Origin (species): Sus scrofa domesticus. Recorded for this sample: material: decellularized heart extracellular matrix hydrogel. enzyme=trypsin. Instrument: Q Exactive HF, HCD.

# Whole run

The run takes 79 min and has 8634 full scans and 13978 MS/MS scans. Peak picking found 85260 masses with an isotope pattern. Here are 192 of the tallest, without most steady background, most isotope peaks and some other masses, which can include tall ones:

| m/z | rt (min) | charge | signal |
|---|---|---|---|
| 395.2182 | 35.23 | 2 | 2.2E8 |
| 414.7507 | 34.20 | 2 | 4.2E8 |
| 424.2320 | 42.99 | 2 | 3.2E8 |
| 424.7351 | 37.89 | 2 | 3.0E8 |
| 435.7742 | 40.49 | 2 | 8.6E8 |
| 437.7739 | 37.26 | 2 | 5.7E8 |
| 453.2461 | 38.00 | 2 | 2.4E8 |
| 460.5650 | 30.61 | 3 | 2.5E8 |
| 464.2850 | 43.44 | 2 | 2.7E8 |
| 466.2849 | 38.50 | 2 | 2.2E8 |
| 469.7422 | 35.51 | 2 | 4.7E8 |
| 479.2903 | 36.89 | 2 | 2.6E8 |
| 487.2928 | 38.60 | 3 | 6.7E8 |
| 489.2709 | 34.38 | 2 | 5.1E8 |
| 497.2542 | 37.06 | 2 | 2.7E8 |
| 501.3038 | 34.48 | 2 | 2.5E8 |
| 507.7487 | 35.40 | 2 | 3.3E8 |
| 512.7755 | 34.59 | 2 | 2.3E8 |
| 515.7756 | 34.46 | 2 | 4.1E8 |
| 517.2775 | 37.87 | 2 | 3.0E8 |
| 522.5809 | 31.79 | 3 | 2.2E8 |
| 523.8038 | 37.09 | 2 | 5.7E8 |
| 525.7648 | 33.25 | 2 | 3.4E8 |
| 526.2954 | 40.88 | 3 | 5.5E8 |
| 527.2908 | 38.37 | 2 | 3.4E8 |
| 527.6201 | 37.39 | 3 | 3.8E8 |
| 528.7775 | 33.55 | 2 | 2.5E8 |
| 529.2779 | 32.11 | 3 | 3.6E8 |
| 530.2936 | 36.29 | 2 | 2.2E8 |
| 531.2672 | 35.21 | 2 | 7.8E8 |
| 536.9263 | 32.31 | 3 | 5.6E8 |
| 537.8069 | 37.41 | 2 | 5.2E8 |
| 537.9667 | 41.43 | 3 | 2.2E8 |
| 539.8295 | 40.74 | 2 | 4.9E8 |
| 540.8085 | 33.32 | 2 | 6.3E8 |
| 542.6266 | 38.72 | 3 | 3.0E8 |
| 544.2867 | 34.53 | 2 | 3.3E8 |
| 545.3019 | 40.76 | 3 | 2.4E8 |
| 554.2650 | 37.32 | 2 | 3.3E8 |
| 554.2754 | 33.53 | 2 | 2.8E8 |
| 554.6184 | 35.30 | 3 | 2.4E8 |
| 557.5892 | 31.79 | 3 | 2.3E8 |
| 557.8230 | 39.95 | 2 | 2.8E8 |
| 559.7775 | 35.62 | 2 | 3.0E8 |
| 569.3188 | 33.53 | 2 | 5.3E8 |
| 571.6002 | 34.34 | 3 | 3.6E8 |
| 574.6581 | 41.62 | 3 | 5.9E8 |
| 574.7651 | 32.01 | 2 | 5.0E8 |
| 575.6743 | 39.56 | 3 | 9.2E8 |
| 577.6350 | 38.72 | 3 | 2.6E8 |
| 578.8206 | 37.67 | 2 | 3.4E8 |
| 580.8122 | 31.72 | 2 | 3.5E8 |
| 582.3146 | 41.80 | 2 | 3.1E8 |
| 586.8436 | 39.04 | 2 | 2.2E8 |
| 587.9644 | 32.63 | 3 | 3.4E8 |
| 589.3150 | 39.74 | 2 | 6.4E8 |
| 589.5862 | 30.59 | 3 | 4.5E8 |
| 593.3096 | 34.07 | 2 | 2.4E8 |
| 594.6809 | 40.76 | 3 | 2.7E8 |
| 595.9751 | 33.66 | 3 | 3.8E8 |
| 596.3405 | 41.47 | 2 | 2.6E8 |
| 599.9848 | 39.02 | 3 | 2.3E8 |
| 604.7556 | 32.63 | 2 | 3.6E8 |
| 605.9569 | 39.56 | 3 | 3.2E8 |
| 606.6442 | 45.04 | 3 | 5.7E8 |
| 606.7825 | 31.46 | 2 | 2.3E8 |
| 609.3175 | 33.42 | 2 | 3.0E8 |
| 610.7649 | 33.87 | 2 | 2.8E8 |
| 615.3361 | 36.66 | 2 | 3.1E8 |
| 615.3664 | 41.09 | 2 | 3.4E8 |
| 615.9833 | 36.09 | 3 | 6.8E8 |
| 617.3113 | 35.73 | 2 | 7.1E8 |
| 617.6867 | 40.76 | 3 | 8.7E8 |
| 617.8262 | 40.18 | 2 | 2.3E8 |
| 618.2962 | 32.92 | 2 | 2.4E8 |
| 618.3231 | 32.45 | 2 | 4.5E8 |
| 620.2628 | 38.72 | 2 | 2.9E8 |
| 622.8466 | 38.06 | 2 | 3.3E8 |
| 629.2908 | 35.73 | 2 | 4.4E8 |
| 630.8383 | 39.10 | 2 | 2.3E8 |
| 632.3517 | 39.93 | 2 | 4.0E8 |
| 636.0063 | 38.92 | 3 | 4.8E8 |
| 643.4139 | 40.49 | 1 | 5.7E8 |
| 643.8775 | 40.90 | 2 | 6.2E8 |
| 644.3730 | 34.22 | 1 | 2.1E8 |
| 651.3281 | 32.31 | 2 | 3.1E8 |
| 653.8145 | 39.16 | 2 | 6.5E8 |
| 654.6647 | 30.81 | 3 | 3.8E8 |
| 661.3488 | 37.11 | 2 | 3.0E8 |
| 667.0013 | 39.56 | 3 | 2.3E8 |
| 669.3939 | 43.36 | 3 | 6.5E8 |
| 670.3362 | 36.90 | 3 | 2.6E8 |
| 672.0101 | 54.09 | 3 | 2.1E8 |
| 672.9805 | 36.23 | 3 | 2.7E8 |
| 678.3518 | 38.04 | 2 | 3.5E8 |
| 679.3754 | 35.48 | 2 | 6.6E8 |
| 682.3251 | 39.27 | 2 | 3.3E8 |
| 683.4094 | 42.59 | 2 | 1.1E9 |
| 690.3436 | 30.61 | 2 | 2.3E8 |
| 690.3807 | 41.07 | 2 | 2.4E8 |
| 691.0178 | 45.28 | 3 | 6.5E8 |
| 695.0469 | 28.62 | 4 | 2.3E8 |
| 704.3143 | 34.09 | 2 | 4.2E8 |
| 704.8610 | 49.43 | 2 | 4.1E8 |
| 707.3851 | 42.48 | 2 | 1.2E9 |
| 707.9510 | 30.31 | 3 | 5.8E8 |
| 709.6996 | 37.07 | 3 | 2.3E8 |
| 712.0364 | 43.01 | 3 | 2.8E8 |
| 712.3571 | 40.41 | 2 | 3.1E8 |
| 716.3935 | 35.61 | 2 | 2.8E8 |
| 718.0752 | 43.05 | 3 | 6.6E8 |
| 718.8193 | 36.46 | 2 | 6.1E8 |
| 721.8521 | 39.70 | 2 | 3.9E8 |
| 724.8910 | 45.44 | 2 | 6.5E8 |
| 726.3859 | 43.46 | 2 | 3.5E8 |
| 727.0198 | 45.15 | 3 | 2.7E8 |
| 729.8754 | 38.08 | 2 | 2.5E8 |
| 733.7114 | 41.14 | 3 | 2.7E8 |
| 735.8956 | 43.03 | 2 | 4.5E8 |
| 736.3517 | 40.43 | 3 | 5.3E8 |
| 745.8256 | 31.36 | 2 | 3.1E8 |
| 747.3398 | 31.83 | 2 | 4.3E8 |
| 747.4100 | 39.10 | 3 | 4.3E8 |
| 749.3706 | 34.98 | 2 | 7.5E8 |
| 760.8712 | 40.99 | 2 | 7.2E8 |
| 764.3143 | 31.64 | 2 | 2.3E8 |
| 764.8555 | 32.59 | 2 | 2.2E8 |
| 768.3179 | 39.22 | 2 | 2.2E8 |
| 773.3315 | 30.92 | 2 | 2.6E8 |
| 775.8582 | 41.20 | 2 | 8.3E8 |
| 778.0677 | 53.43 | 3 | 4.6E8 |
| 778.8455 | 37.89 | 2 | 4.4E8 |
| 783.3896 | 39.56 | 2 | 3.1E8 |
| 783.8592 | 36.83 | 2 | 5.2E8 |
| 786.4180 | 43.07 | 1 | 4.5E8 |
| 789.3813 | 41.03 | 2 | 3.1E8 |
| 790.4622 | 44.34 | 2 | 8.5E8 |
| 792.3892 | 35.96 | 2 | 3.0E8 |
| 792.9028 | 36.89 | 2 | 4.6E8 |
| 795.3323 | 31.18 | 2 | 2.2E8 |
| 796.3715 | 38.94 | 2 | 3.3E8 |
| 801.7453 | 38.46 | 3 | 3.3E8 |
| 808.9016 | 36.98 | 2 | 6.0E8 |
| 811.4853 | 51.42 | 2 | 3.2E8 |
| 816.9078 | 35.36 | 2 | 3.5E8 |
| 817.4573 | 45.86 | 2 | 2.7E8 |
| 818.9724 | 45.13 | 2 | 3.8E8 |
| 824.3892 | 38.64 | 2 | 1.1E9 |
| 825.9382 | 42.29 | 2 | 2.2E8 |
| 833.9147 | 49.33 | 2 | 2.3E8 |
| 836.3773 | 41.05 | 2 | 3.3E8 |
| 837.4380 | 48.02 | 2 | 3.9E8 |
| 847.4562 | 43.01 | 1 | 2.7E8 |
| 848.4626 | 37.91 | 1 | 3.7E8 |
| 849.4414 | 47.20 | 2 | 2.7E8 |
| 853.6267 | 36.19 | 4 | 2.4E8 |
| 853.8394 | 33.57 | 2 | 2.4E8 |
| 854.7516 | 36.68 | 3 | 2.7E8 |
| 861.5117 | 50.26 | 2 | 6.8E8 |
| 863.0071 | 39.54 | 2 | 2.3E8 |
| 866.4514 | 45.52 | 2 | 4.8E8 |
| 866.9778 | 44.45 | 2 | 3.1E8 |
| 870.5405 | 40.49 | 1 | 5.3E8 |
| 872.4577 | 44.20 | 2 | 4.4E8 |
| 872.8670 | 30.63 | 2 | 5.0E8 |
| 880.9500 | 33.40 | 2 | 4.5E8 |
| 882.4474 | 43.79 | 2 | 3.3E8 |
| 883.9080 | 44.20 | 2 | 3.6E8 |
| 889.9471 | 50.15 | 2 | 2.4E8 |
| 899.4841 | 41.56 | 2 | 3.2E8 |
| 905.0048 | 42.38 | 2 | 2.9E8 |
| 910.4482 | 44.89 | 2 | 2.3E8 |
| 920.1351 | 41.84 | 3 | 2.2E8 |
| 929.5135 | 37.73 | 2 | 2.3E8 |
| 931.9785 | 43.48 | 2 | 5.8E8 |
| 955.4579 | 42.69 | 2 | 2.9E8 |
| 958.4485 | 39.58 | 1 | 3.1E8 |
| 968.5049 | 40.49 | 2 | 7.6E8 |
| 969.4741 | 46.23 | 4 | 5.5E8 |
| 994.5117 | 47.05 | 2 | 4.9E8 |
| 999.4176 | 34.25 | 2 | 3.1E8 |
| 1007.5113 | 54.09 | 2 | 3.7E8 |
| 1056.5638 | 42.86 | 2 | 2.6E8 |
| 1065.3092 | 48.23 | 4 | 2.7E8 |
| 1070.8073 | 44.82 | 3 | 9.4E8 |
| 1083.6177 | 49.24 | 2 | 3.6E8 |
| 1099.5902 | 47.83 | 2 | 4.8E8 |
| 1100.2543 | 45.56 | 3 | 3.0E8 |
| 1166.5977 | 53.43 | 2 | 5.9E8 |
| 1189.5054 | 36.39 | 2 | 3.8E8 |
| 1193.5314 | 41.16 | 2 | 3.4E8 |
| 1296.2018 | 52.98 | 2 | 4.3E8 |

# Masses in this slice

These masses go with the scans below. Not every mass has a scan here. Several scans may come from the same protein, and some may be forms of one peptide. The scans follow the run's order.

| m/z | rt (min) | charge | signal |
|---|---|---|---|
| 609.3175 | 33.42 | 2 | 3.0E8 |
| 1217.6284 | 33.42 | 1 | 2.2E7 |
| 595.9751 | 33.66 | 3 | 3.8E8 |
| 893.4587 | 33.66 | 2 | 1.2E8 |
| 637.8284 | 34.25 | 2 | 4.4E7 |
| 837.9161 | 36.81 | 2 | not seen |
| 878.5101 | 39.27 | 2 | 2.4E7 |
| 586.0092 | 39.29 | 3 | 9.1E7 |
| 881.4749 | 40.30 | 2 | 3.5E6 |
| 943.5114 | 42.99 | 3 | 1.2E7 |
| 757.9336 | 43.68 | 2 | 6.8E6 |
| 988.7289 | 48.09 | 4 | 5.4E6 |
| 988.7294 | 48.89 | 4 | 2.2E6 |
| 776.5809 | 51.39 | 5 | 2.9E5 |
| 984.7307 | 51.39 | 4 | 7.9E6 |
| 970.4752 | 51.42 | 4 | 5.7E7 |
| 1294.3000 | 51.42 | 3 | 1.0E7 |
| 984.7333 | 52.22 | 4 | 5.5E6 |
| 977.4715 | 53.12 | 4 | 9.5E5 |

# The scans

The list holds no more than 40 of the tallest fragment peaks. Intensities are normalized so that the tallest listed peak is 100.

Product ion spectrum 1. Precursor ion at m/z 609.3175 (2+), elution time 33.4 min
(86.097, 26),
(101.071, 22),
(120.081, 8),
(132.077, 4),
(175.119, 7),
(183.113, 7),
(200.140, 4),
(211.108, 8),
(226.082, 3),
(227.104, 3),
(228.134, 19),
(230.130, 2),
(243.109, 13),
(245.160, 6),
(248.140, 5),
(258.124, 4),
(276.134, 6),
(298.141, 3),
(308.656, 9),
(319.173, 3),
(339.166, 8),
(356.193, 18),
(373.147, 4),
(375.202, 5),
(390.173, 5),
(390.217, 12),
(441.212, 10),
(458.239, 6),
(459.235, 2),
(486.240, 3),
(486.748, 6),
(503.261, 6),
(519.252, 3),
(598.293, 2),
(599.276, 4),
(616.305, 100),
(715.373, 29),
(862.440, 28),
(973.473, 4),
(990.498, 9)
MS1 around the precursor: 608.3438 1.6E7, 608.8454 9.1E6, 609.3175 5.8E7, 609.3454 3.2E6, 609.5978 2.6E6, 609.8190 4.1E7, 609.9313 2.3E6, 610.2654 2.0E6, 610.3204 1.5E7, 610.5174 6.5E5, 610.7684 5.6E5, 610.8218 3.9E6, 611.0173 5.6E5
Sequence: LNQFVPEAGSR (confidence 99%)
Protein: Collagen alpha-3(VI) chain (COL6A3, A0A8D0XST9)
What each peak is:
- immonium L/I, 86.097
- immonium Q, 101.071
- immonium F, 120.081
- y1, 175.119
- a2, 200.140
- b2-NH3, 211.108
- int. PE, 227.104
- b2, 228.134
- int. NQ, 243.109
- int. QF-CO, 248.140
- int. QF, 276.134
- int. PEA, 298.141
- y6²⁺, 308.656
- y3, 319.173
- b3-NH3, 339.166
- b3, 356.193
- int. QFV, 375.202
- b4-NH3, 486.240
- y9-H2O²⁺, 486.748
- b4, 503.261
- y5, 519.252
- y6-H2O, 598.293
- y6-NH3, 599.276
- y6, 616.305
- y7, 715.373
- y8, 862.440
- y9-NH3, 973.473
- y9, 990.498

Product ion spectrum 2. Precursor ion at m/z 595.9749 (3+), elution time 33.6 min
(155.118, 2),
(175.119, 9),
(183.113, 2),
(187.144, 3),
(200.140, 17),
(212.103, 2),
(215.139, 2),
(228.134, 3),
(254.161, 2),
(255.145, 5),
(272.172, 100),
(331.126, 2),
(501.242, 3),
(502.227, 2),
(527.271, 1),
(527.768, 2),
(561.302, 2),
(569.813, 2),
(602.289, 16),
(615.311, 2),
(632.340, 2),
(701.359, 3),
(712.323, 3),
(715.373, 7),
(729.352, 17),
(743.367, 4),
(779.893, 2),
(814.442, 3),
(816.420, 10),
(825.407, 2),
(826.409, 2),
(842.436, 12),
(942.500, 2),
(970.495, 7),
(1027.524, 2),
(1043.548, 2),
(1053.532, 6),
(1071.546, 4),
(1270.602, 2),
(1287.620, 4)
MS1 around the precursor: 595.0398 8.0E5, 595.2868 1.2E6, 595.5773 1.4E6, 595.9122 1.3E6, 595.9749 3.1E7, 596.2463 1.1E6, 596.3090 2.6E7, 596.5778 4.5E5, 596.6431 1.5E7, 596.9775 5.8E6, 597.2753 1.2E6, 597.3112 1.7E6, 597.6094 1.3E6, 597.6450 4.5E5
Sequence: NIDRTELQTITNDPR (confidence 99%)
Protein: Collagen alpha-3(VI) chain (COL6A3, A0A8D0XST9)
What each peak is:
- y1, 175.119
- int. TI-CO, 187.144
- a2, 200.140
- int. TI, 215.139
- b2, 228.134
- y2-H2O, 254.161
- y2-NH3, 255.145
- y2, 272.172
- int. TND, 331.126
- y4, 501.242
- int. DRTE, 502.227
- b9-H2O²⁺, 527.271
- b9-H2O²⁺ M+1, 527.768
- y5, 602.289
- a6, 701.359
- b6-NH3, 712.323
- y6, 715.373
- b6, 729.352
- y13²⁺, 779.893
- a7, 814.442
- y7, 816.420
- b7-NH3, 825.407
- b7, 842.436
- a8, 942.500
- b8, 970.495
- a9, 1043.548
- b9-H2O, 1053.532
- b9, 1071.546

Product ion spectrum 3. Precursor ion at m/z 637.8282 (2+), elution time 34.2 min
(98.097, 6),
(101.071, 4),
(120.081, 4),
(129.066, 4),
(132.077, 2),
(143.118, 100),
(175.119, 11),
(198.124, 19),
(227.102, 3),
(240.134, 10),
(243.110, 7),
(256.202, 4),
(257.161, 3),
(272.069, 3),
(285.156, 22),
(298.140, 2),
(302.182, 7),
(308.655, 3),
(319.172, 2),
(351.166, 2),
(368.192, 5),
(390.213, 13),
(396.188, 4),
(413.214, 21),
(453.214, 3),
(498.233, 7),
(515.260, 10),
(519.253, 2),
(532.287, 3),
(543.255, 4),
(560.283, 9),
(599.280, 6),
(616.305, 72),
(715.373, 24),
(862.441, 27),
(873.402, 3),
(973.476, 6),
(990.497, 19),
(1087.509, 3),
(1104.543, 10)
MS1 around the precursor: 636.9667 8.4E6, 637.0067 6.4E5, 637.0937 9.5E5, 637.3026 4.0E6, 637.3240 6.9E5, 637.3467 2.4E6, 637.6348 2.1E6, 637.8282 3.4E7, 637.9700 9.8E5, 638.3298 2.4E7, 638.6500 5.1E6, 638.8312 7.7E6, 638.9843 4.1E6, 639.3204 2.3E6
Relative to scan 1, the neutral mass is about 57.02 Da heavier. The peaks in common include that scan's y1, y3, y5, y6, y6²⁺, y7, y8 and y9. Shifted by that mass: scan 1's b2 to 285.156, b3 to 413.214, b4 to 560.283.
Sequence: (cam)-LNQFVPEAGSR (confidence 80%)
Protein: Collagen alpha-3(VI) chain (COL6A3, A0A8D0XST9), if the peptide is right
What each peak is:
- immonium Q, 101.071
- immonium F, 120.081
- int. AG, 129.066
- a1, 143.118
- y1, 175.119
- int. PE, 227.102
- int. NQ, 243.110
- a2, 257.161
- b2, 285.156
- int. PEA, 298.140
- y6²⁺, 308.655
- y3, 319.172
- y4, 390.213
- b3-NH3, 396.188
- b3, 413.214
- y5, 519.253
- a4, 532.287
- b4-NH3, 543.255
- b4, 560.283
- y6-NH3, 599.280
- y6, 616.305
- y7, 715.373
- y8, 862.441
- y9-NH3, 973.476
- y9, 990.497
- y10-NH3, 1087.509
- y10, 1104.543

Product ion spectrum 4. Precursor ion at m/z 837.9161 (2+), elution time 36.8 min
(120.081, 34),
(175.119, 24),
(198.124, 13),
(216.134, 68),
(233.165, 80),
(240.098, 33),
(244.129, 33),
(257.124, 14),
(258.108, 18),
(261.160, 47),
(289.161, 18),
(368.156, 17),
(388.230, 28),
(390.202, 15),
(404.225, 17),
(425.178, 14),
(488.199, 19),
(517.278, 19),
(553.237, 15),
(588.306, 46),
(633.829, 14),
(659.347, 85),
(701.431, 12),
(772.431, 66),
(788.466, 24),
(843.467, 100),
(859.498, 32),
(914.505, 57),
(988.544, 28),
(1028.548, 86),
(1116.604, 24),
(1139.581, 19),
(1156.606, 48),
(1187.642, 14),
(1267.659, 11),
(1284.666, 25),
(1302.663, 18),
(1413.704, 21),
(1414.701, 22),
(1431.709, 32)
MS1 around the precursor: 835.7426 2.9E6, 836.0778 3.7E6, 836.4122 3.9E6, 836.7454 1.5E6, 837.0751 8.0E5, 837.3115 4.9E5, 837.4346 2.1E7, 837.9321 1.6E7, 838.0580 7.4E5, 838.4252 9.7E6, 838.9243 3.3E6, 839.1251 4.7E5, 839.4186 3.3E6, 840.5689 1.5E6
Sequence: (cam)-SVEDAQEASLALTQR (confidence 40%)
Protein: Collagen alpha-3(VI) chain (COL6A3, A0A8D0XST9), if the peptide is right
What each peak is:
- y1, 175.119
- a2, 216.134
- b2, 244.129
- y3, 404.225
- b4, 488.199
- y6, 701.431
- y7, 788.466
- y8, 859.498
- y9, 988.544
- y10, 1116.604
- y11, 1187.642
- y12-H2O, 1284.666
- y12, 1302.663
- y13-H2O, 1413.704
- y13-H2O M+1, 1414.701
- y13, 1431.709

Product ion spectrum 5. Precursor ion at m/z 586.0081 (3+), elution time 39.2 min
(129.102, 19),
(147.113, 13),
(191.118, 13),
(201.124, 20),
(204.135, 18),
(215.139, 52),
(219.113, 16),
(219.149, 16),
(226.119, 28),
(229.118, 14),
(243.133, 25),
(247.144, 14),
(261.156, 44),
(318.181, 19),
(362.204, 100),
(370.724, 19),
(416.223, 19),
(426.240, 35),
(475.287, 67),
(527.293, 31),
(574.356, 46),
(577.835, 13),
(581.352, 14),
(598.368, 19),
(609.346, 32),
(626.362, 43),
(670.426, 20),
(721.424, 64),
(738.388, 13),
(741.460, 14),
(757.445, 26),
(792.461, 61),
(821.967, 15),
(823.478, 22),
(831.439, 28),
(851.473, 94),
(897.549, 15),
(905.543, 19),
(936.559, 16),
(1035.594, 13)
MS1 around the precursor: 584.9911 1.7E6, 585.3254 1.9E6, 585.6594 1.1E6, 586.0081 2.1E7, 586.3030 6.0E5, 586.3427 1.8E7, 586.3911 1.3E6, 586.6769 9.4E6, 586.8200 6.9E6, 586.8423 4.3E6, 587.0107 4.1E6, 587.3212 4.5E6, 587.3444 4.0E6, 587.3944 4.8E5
Sequence: LEQRVPQIAFVITGGK (confidence 99%)
Protein: Collagen alpha-3(VI) chain (COL6A3, A0A8D0XST9)
What each peak is:
- y1-H2O, 129.102
- y1, 147.113
- int. AF-CO, 191.118
- y2, 204.135
- a2, 215.139
- int. AF, 219.113
- int. FV-CO, 219.149
- int. PQ, 226.119
- b2, 243.133
- int. FV, 247.144
- y3, 261.156
- int. AFV, 318.181
- y4, 362.204
- b7²⁺, 426.240
- y5, 475.287
- b4, 527.293
- y6, 574.356
- a5, 598.368
- b5, 626.362
- y7, 721.424
- y14²⁺, 757.445
- y8, 792.461
- y15²⁺, 821.967
- a7, 823.478
- b7, 851.473
- y9, 905.543
- b9, 1035.594

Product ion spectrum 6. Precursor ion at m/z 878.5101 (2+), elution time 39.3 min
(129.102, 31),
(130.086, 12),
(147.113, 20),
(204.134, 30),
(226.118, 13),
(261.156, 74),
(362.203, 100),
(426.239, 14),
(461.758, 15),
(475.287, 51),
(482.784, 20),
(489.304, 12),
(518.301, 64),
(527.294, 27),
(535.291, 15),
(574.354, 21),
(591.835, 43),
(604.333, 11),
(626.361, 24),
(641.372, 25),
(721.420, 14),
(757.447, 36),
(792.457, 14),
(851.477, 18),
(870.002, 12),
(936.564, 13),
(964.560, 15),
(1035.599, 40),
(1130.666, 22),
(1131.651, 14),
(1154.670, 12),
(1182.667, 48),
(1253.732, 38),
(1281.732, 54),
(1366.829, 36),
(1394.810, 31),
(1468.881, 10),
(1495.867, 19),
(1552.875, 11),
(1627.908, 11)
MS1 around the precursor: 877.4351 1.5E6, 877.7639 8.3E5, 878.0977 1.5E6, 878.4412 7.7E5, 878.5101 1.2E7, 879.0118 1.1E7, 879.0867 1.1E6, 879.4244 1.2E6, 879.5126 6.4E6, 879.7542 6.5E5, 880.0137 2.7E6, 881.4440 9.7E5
The same neutral mass as scan 5, in a different charge state and at about the same time. Shared peaks include that scan's y2, y3, y4, y5, y6, y7, y8 and y14²⁺.
Sequence: LEQRVPQIAFVITGGK (confidence 99%)
Protein: Collagen alpha-3(VI) chain (COL6A3, A0A8D0XST9)
What each peak is:
- y1-H2O, 129.102
- y1-NH3, 130.086
- y1, 147.113
- y2, 204.134
- int. PQ, 226.118
- y3, 261.156
- y4, 362.203
- y5, 475.287
- b8²⁺, 482.784
- b9²⁺, 518.301
- b4, 527.294
- y6, 574.354
- b10²⁺, 591.835
- b5, 626.361
- b11²⁺, 641.372
- y7, 721.420
- y14²⁺, 757.447
- y8, 792.457
- b7, 851.477
- p-NH3²⁺, 870.002
- a8, 936.564
- b8, 964.560
- b9, 1035.599
- y11, 1130.666
- a10, 1154.670
- b10, 1182.667
- a11, 1253.732
- b11, 1281.732
- a12, 1366.829
- b12, 1394.810
- b13, 1495.867
- b14, 1552.875

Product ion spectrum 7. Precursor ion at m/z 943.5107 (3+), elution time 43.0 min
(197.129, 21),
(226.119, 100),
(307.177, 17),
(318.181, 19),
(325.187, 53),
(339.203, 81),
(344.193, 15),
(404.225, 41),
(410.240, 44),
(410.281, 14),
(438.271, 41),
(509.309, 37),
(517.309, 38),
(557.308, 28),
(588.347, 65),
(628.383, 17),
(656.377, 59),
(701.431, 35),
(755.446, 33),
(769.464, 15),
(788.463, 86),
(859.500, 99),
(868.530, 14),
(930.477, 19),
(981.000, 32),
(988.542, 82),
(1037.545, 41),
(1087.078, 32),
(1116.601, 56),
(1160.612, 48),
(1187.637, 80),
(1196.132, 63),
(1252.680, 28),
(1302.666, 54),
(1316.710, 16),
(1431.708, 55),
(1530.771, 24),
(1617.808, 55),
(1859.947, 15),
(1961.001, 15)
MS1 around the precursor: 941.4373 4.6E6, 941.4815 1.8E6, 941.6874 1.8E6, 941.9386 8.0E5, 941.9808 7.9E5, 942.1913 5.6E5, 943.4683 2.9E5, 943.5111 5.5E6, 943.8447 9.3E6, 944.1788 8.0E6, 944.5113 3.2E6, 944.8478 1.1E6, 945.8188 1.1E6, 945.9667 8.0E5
Sequence: VPQIAFVITGGKSVEDAQEASLALTQR (confidence 99%)
Protein: Collagen alpha-3(VI) chain (COL6A3, A0A8D0XST9)
What each peak is:
- b2, 197.129
- int. PQ, 226.119
- b3-H2O, 307.177
- int. AFV, 318.181
- b3, 325.187
- int. PQI, 339.203
- int. TGGK, 344.193
- y3, 404.225
- int. PQIA, 410.240
- b4, 438.271
- b5, 509.309
- y4, 517.309
- int. PQIAF, 557.308
- y5, 588.347
- a6, 628.383
- b6, 656.377
- y6, 701.431
- b7, 755.446
- y7, 788.463
- y8, 859.500
- b8, 868.530
- y18²⁺, 930.477
- y19²⁺, 981.000
- y9, 988.542
- y20²⁺, 1037.545
- y21²⁺, 1087.078
- y10, 1116.601
- y22²⁺, 1160.612
- y11, 1187.637
- y23²⁺, 1196.132
- y24²⁺, 1252.680
- y12, 1302.666
- y25²⁺, 1316.710
- y13, 1431.708
- y14, 1530.771
- y15, 1617.808
- y18, 1859.947
- y19, 1961.001

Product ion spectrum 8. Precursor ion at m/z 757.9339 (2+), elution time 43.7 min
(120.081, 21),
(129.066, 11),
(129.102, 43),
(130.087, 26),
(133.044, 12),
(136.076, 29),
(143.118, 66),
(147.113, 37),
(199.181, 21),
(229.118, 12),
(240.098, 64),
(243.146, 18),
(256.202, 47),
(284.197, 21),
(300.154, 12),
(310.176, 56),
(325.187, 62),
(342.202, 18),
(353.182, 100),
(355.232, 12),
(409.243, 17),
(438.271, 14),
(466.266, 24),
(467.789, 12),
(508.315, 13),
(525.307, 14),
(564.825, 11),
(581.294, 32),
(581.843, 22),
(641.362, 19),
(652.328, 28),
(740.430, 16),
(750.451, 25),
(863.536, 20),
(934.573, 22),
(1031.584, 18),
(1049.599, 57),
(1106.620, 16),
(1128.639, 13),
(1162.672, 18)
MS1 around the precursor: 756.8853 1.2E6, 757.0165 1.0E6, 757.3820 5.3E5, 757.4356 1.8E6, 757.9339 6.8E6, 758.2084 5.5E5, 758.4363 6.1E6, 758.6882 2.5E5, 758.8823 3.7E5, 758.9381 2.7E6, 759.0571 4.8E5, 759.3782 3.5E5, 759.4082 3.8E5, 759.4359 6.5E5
Sequence: (pyro)-QQIIDAINKVVYK (confidence 99%)
Protein: Collagen alpha-3(VI) chain (COL6A3, A0A8D0XST9)
What each peak is:
- y1-H2O, 129.102
- y1-NH3, 130.087
- immonium Y, 136.076
- y1, 147.113
- int. ID, 229.118
- b2, 240.098
- int. NK, 243.146
- int. IDA, 300.154
- y2, 310.176
- a3, 325.187
- int. IID, 342.202
- b3, 353.182
- int. QII, 355.232
- y3, 409.243
- a4, 438.271
- b4, 466.266
- y8²⁺, 467.789
- y4, 508.315
- y9²⁺, 525.307
- b5, 581.294
- y10²⁺, 581.843
- b6, 652.328
- y6, 750.451
- y7, 863.536
- y8, 934.573
- y9-H2O, 1031.584
- y9, 1049.599
- b10, 1106.620
- y10, 1162.672

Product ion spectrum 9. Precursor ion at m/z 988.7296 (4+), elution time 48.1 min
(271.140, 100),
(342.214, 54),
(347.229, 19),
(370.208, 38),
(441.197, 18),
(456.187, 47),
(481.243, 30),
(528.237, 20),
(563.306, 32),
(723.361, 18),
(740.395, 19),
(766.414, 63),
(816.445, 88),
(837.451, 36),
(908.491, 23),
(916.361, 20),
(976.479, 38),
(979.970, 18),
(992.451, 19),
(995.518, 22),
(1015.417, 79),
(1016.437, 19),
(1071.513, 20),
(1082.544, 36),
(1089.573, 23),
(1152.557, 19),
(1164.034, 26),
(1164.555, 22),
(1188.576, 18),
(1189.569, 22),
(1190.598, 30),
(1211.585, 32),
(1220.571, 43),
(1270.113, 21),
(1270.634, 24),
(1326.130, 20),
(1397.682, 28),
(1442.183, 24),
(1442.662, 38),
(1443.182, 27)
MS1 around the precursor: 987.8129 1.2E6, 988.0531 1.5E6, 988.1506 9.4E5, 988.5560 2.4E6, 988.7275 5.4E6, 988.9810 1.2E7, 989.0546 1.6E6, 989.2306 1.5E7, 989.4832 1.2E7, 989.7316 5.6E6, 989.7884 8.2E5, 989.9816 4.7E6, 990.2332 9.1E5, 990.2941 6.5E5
Sequence: VGNVQELSELSEQVLETLHDAM(ox)H(cam)ETLC(cam)PGVTDISK (confidence 15%); else VGNVQELSELSEQVLETLH(cam)DAM(ox)HETLC(cam)PGVTDISK (confidence 15%)
Protein: Collagen alpha-3(VI) chain (COL6A3, A0A8D0XST9), if the peptide is right
What each peak is, taking the likeliest candidate:
- b3, 271.140
- a4, 342.214
- y3, 347.229
- b4, 370.208
- b5-NH3, 481.243
- y5, 563.306
- b7-NH3, 723.361
- b7, 740.395
- y8, 816.445
- y9, 976.479
- y17²⁺, 992.451
- y28³⁺, 1071.513
- y10, 1089.573
- y20²⁺, 1164.034
- y21-CH4SO²⁺, 1188.576
- y11, 1190.598
- b22-NH3²⁺, 1211.585
- y21²⁺, 1220.571
- y22²⁺, 1270.113
- y25²⁺, 1442.183

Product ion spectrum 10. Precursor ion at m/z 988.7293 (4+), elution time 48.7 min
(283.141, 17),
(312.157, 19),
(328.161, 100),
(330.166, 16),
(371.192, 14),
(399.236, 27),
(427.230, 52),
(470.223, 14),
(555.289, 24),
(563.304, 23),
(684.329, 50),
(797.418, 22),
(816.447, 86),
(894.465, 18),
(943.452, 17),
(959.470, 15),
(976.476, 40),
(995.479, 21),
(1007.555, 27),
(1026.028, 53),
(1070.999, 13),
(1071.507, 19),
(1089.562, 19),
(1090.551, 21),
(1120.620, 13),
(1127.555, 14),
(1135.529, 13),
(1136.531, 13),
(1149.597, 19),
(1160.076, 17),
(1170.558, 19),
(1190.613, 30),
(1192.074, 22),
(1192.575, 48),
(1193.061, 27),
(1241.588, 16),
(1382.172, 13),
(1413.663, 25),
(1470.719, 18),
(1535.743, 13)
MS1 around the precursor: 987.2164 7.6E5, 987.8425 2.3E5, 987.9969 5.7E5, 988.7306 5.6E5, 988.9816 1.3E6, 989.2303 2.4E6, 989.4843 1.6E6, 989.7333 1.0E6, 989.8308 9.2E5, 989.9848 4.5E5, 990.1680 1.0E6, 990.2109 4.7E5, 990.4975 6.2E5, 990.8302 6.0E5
Sequence: (cam)-VGNVQELSELSEQVLETLHDAM(ox)HETLC(cam)PGVTDISK (confidence 35%)
Protein: Collagen alpha-3(VI) chain (COL6A3, A0A8D0XST9), if the peptide is right
What each peak is:
- int. ELS-H2O, 312.157
- b3, 328.161
- int. ELS, 330.166
- int. QEL, 371.192
- a4, 399.236
- b4, 427.230
- int. PGVTD, 470.223
- b5, 555.289
- y5, 563.304
- b6, 684.329
- b7, 797.418
- y8, 816.447
- y9, 976.476
- b9-H2O, 995.479
- y19²⁺, 1070.999
- y19²⁺ M+1, 1071.507
- y10, 1089.562
- y20²⁺, 1135.529
- y21-CH4SO²⁺, 1160.076
- y11, 1190.613
- y21²⁺, 1192.074
- y21²⁺ M+1, 1192.575
- y22²⁺, 1241.588
- y25²⁺, 1413.663
- b13, 1470.719

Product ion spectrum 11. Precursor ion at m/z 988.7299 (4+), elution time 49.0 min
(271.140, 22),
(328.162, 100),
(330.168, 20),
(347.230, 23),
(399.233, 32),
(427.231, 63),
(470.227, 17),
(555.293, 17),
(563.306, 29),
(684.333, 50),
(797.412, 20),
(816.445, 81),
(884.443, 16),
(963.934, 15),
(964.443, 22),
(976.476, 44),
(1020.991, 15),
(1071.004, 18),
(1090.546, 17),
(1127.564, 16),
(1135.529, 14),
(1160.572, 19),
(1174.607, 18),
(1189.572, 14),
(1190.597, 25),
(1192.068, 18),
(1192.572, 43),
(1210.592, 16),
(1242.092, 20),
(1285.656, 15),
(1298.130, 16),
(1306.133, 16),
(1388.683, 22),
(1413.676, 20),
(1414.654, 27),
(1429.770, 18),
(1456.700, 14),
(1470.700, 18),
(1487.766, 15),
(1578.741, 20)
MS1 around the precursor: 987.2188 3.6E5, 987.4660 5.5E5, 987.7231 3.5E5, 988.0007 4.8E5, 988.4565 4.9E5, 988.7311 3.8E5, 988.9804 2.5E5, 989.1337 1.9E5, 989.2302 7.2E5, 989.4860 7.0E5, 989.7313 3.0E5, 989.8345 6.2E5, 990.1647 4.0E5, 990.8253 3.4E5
Sequence: (cam)-VGNVQELSELSEQVLETLHDAM(ox)HETLC(cam)PGVTDISK (confidence 65%); else (cam)-VGNVQELSELSEQVLETLH(ox)DAMHETLC(cam)PGVTDISK (confidence 10%)
Protein: Collagen alpha-3(VI) chain (COL6A3, A0A8D0XST9), if the peptide is right
What each peak is, taking the likeliest candidate:
- int. GNV, 271.140
- b3, 328.162
- int. ELS, 330.168
- y3, 347.230
- a4, 399.233
- b4, 427.231
- int. PGVTD, 470.227
- b5, 555.293
- y5, 563.306
- b6, 684.333
- b7, 797.412
- y8, 816.445
- b8, 884.443
- y17²⁺, 963.934
- y17²⁺ M+1, 964.443
- y9, 976.476
- y19²⁺, 1071.004
- y20²⁺, 1135.529
- y11, 1190.597
- y21²⁺, 1192.068
- y21²⁺ M+1, 1192.572
- y25²⁺, 1413.676
- y13, 1456.700
- b13, 1470.700

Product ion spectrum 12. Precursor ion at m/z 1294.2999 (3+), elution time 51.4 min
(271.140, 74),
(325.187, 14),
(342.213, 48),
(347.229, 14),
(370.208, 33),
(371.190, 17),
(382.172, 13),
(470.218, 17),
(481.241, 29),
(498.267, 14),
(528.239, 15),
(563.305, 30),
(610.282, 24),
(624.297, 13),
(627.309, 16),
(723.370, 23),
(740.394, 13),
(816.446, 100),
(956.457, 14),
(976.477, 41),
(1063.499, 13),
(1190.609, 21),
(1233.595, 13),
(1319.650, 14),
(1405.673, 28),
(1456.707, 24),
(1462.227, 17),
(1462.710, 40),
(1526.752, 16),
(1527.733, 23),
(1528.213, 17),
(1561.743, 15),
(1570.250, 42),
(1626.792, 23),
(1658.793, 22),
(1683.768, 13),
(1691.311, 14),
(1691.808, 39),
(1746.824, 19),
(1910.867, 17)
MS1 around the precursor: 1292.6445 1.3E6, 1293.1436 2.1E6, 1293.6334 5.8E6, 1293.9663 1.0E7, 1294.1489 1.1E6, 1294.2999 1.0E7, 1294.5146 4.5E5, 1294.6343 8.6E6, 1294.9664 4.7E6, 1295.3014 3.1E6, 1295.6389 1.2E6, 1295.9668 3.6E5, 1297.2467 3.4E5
Sequence: VGNVQELSELSEQVLETLHDAMHETLC(cam)PGVTDISK at M+2 (confidence 99%)
Protein: Collagen alpha-3(VI) chain (COL6A3, A0A8D0XST9)
What each peak is:
- b3, 271.140
- a4, 342.213
- y3, 347.229
- b4, 370.208
- int. QEL, 371.190
- b5-NH3, 481.241
- b5, 498.267
- y5, 563.305
- b6-NH3, 610.282
- b6, 627.309
- b7-NH3, 723.370
- b7, 740.394
- y8, 816.446
- y9, 976.477
- y11, 1190.609
- y22²⁺, 1233.595
- y12, 1319.650
- y25²⁺, 1405.673
- y13, 1456.707
- y28-NH3²⁺, 1561.743
- y28²⁺, 1570.250
- y29²⁺, 1626.792
- y15, 1658.793
- y30²⁺, 1691.311
- y30²⁺ M+1, 1691.808
- y31-NH3²⁺, 1746.824
- y17, 1910.867

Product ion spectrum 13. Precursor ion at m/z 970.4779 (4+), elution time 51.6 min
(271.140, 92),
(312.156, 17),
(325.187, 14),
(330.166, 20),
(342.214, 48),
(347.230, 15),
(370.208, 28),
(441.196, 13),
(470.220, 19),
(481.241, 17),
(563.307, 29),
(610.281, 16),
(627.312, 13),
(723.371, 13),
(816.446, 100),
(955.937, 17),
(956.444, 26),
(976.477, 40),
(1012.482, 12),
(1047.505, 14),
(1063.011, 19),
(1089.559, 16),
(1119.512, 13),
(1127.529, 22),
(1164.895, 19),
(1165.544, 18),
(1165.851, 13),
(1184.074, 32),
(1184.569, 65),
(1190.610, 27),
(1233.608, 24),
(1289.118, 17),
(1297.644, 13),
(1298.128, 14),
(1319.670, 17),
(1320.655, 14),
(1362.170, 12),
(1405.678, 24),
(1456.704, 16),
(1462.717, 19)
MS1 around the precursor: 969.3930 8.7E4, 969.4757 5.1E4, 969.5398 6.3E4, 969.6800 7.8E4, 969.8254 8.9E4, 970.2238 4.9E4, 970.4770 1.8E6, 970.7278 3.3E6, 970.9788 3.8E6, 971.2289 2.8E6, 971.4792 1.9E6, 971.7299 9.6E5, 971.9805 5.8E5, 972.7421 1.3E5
Sequence: VGNVQELSELSEQVLETLHDAMHETLC(cam)PGVTDISK (confidence 99%)
Protein: Collagen alpha-3(VI) chain (COL6A3, A0A8D0XST9)
What each peak is:
- b3, 271.140
- int. ELS-H2O, 312.156
- int. ELS, 330.166
- a4, 342.214
- y3, 347.230
- b4, 370.208
- b5-NH3, 481.241
- y5, 563.307
- b6-NH3, 610.281
- b6, 627.312
- b7-NH3, 723.371
- y8, 816.446
- y17²⁺, 955.937
- y17²⁺ M+1, 956.444
- y9, 976.477
- y18²⁺, 1012.482
- y19²⁺, 1063.011
- y10, 1089.559
- y20²⁺, 1127.529
- y21²⁺, 1184.074
- y21²⁺ M+1, 1184.569
- y11, 1190.610
- y22²⁺, 1233.608
- y23-NH3²⁺, 1289.118
- y23²⁺, 1297.644
- y12, 1319.670
- y24²⁺, 1362.170
- y25²⁺, 1405.678
- y13, 1456.704

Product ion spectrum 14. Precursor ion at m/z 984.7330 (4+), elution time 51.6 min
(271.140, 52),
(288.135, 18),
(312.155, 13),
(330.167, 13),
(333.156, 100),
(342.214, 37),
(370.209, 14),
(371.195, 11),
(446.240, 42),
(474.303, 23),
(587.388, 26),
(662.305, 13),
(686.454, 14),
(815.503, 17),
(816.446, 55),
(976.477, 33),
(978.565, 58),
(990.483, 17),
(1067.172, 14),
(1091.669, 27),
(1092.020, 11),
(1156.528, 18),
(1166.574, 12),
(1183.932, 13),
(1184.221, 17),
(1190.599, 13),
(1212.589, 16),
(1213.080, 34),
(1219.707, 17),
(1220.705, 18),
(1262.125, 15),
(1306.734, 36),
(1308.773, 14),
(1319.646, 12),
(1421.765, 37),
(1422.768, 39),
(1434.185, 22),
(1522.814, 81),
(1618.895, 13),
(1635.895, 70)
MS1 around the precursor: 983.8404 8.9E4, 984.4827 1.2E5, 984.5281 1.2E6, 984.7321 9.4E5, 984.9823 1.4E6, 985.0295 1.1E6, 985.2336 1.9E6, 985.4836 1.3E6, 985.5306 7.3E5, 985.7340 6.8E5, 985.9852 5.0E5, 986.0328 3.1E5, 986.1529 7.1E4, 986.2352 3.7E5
Sequence: VGNVQELSELSEQVLETLHDAMH(cam)ETLC(cam)PGVTDISK (confidence 15%); else VGNVQELSELSEQVLETLH(cam)DAMHETLC(cam)PGVTDISK (confidence 15%)
Protein: Collagen alpha-3(VI) chain (COL6A3, A0A8D0XST9), if the peptide is right
What each peak is, taking the likeliest candidate:
- b3, 271.140
- int. ELS-H2O, 312.155
- int. ELS, 330.167
- a4, 342.214
- b4, 370.209
- int. QEL, 371.195
- y8, 816.446
- y9, 976.477
- y11, 1190.599
- y21²⁺, 1212.589
- y21²⁺ M+1, 1213.080
- y22²⁺, 1262.125
- y12, 1319.646
- y25²⁺, 1434.185

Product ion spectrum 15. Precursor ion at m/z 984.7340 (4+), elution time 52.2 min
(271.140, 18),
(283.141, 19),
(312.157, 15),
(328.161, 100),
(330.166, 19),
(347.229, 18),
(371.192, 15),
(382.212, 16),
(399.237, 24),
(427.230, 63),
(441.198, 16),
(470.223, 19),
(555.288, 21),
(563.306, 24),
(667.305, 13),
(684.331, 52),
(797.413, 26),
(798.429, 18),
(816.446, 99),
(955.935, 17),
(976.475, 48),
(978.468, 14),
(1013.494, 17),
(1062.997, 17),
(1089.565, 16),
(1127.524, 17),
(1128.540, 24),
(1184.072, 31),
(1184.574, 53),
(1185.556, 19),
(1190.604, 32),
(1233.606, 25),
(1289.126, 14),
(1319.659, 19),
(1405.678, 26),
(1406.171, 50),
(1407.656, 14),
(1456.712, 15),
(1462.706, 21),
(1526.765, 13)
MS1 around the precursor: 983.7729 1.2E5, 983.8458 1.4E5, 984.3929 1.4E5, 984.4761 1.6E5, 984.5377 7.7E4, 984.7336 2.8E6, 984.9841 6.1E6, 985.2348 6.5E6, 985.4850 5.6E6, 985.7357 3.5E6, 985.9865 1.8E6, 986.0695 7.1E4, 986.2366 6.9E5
Against scan 13, this peptide measures about 57.02 Da heavier. Shared peaks include scan 13's y12, y13, y17²⁺, y19²⁺, y20²⁺, y21²⁺, y22²⁺ and y25²⁺. Moved by the same mass: scan 13's b3 to 328.161, b4 to 427.230, b6 to 684.331.
Sequence: (cam)-VGNVQELSELSEQVLETLHDAMHETLC(cam)PGVTDISK (confidence 75%)
Protein: Collagen alpha-3(VI) chain (COL6A3, A0A8D0XST9), if the peptide is right
What each peak is:
- int. GNV, 271.140
- int. ELS-H2O, 312.157
- b3, 328.161
- int. ELS, 330.166
- y3, 347.229
- int. QEL, 371.192
- a4, 399.237
- b4, 427.230
- int. PGVTD, 470.223
- b5, 555.288
- y5, 563.306
- b6-NH3, 667.305
- b6, 684.331
- b7, 797.413
- y8-H2O, 798.429
- y8, 816.446
- y17²⁺, 955.935
- y9, 976.475
- b9, 1013.494
- y19²⁺, 1062.997
- y10, 1089.565
- y20²⁺, 1127.524
- y21²⁺, 1184.072
- y21²⁺ M+1, 1184.574
- y11, 1190.604
- y22²⁺, 1233.606
- y23-NH3²⁺, 1289.126
- y12, 1319.659
- y25²⁺, 1405.678
- y25²⁺ M+1, 1406.171
- y13, 1456.712

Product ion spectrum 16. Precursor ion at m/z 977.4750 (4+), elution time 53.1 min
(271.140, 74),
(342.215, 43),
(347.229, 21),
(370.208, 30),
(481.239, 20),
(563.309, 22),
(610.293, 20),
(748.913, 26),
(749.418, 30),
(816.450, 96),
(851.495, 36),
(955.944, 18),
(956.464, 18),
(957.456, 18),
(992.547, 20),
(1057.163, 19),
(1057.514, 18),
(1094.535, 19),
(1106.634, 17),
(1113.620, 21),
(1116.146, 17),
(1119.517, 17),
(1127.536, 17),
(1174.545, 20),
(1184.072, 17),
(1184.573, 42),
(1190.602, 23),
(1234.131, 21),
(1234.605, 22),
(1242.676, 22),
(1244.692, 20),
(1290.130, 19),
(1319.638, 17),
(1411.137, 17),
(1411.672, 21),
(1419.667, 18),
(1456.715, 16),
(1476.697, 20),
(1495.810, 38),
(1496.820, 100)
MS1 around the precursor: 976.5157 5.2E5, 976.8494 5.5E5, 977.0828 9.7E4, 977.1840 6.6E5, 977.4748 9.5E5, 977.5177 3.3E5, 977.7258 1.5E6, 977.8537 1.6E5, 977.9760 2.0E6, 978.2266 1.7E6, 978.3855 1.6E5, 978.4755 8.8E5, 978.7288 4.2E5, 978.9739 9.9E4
Sequence: VGNVQELSELS(fo)EQVLETLHDAMHETLC(cam)PGVTDISK (confidence 35%)
Protein: Collagen alpha-3(VI) chain (COL6A3, A0A8D0XST9), if the peptide is right
What each peak is:
- b3, 271.140
- a4, 342.215
- y3, 347.229
- b4, 370.208
- b5-NH3, 481.239
- y5, 563.309
- b6-NH3, 610.293
- y8, 816.450
- y17²⁺, 955.944
- b9, 956.464
- y20²⁺, 1127.536
- y21²⁺, 1184.072
- b11, 1184.573
- y11, 1190.602
- y12, 1319.638
- y25-NH3²⁺, 1411.137
- y25²⁺, 1419.667
- y13, 1456.715

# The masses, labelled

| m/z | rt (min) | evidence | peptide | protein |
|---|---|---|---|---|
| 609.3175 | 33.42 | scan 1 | LNQFVPEAGSR | COL6A3 |
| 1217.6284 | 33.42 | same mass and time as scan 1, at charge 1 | LNQFVPEAGSR | COL6A3 |
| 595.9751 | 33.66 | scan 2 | NIDRTELQTITNDPR | COL6A3 |
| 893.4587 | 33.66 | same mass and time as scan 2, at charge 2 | NIDRTELQTITNDPR | COL6A3 |
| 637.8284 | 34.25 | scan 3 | (cam)-LNQFVPEAGSR (uncertain) | COL6A3, if the peptide is right |
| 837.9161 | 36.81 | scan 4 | (cam)-SVEDAQEASLALTQR (only a guess) | COL6A3, if the peptide is right |
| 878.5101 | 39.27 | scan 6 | LEQRVPQIAFVITGGK | COL6A3 |
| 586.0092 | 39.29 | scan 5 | LEQRVPQIAFVITGGK | COL6A3 |
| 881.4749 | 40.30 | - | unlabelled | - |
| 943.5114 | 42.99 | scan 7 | VPQIAFVITGGKSVEDAQEASLALTQR | COL6A3 |
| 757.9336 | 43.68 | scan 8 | (pyro)-QQIIDAINKVVYK | COL6A3 |
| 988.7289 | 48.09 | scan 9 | VGNVQELSELSEQVLETLHDAM(ox)H(cam)ETLC(cam)PGVTDISK (only a guess) | COL6A3, if the peptide is right |
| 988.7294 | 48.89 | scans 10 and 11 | (cam)-VGNVQELSELSEQVLETLHDAM(ox)HETLC(cam)PGVTDISK (uncertain) | COL6A3, if the peptide is right |
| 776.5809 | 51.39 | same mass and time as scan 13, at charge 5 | VGNVQELSELSEQVLETLHDAMHETLC(cam)PGVTDISK | COL6A3 |
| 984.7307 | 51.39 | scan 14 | VGNVQELSELSEQVLETLHDAMH(cam)ETLC(cam)PGVTDISK (only a guess) | COL6A3, if the peptide is right |
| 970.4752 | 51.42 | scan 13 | VGNVQELSELSEQVLETLHDAMHETLC(cam)PGVTDISK | COL6A3 |
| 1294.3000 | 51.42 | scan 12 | VGNVQELSELSEQVLETLHDAMHETLC(cam)PGVTDISK at M+2 | COL6A3 |
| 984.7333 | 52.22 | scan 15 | (cam)-VGNVQELSELSEQVLETLHDAMHETLC(cam)PGVTDISK (uncertain) | COL6A3, if the peptide is right |
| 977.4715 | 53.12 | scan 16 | VGNVQELSELS(fo)EQVLETLHDAMHETLC(cam)PGVTDISK (only a guess) | COL6A3, if the peptide is right |

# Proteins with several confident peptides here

- Scans 1, 2, 5, 6, 7, 8, 12 and 13: 6 peptides of Collagen alpha-3(VI) chain (COL6A3, A0A8D0XST9). These scans cover residues 1576-1590, 1699-1711, 1727-1768 and 1798-1832 of its 3191 residues. Scans 3, 4, 9, 10, 11, 14, 15 and 16 may belong here too.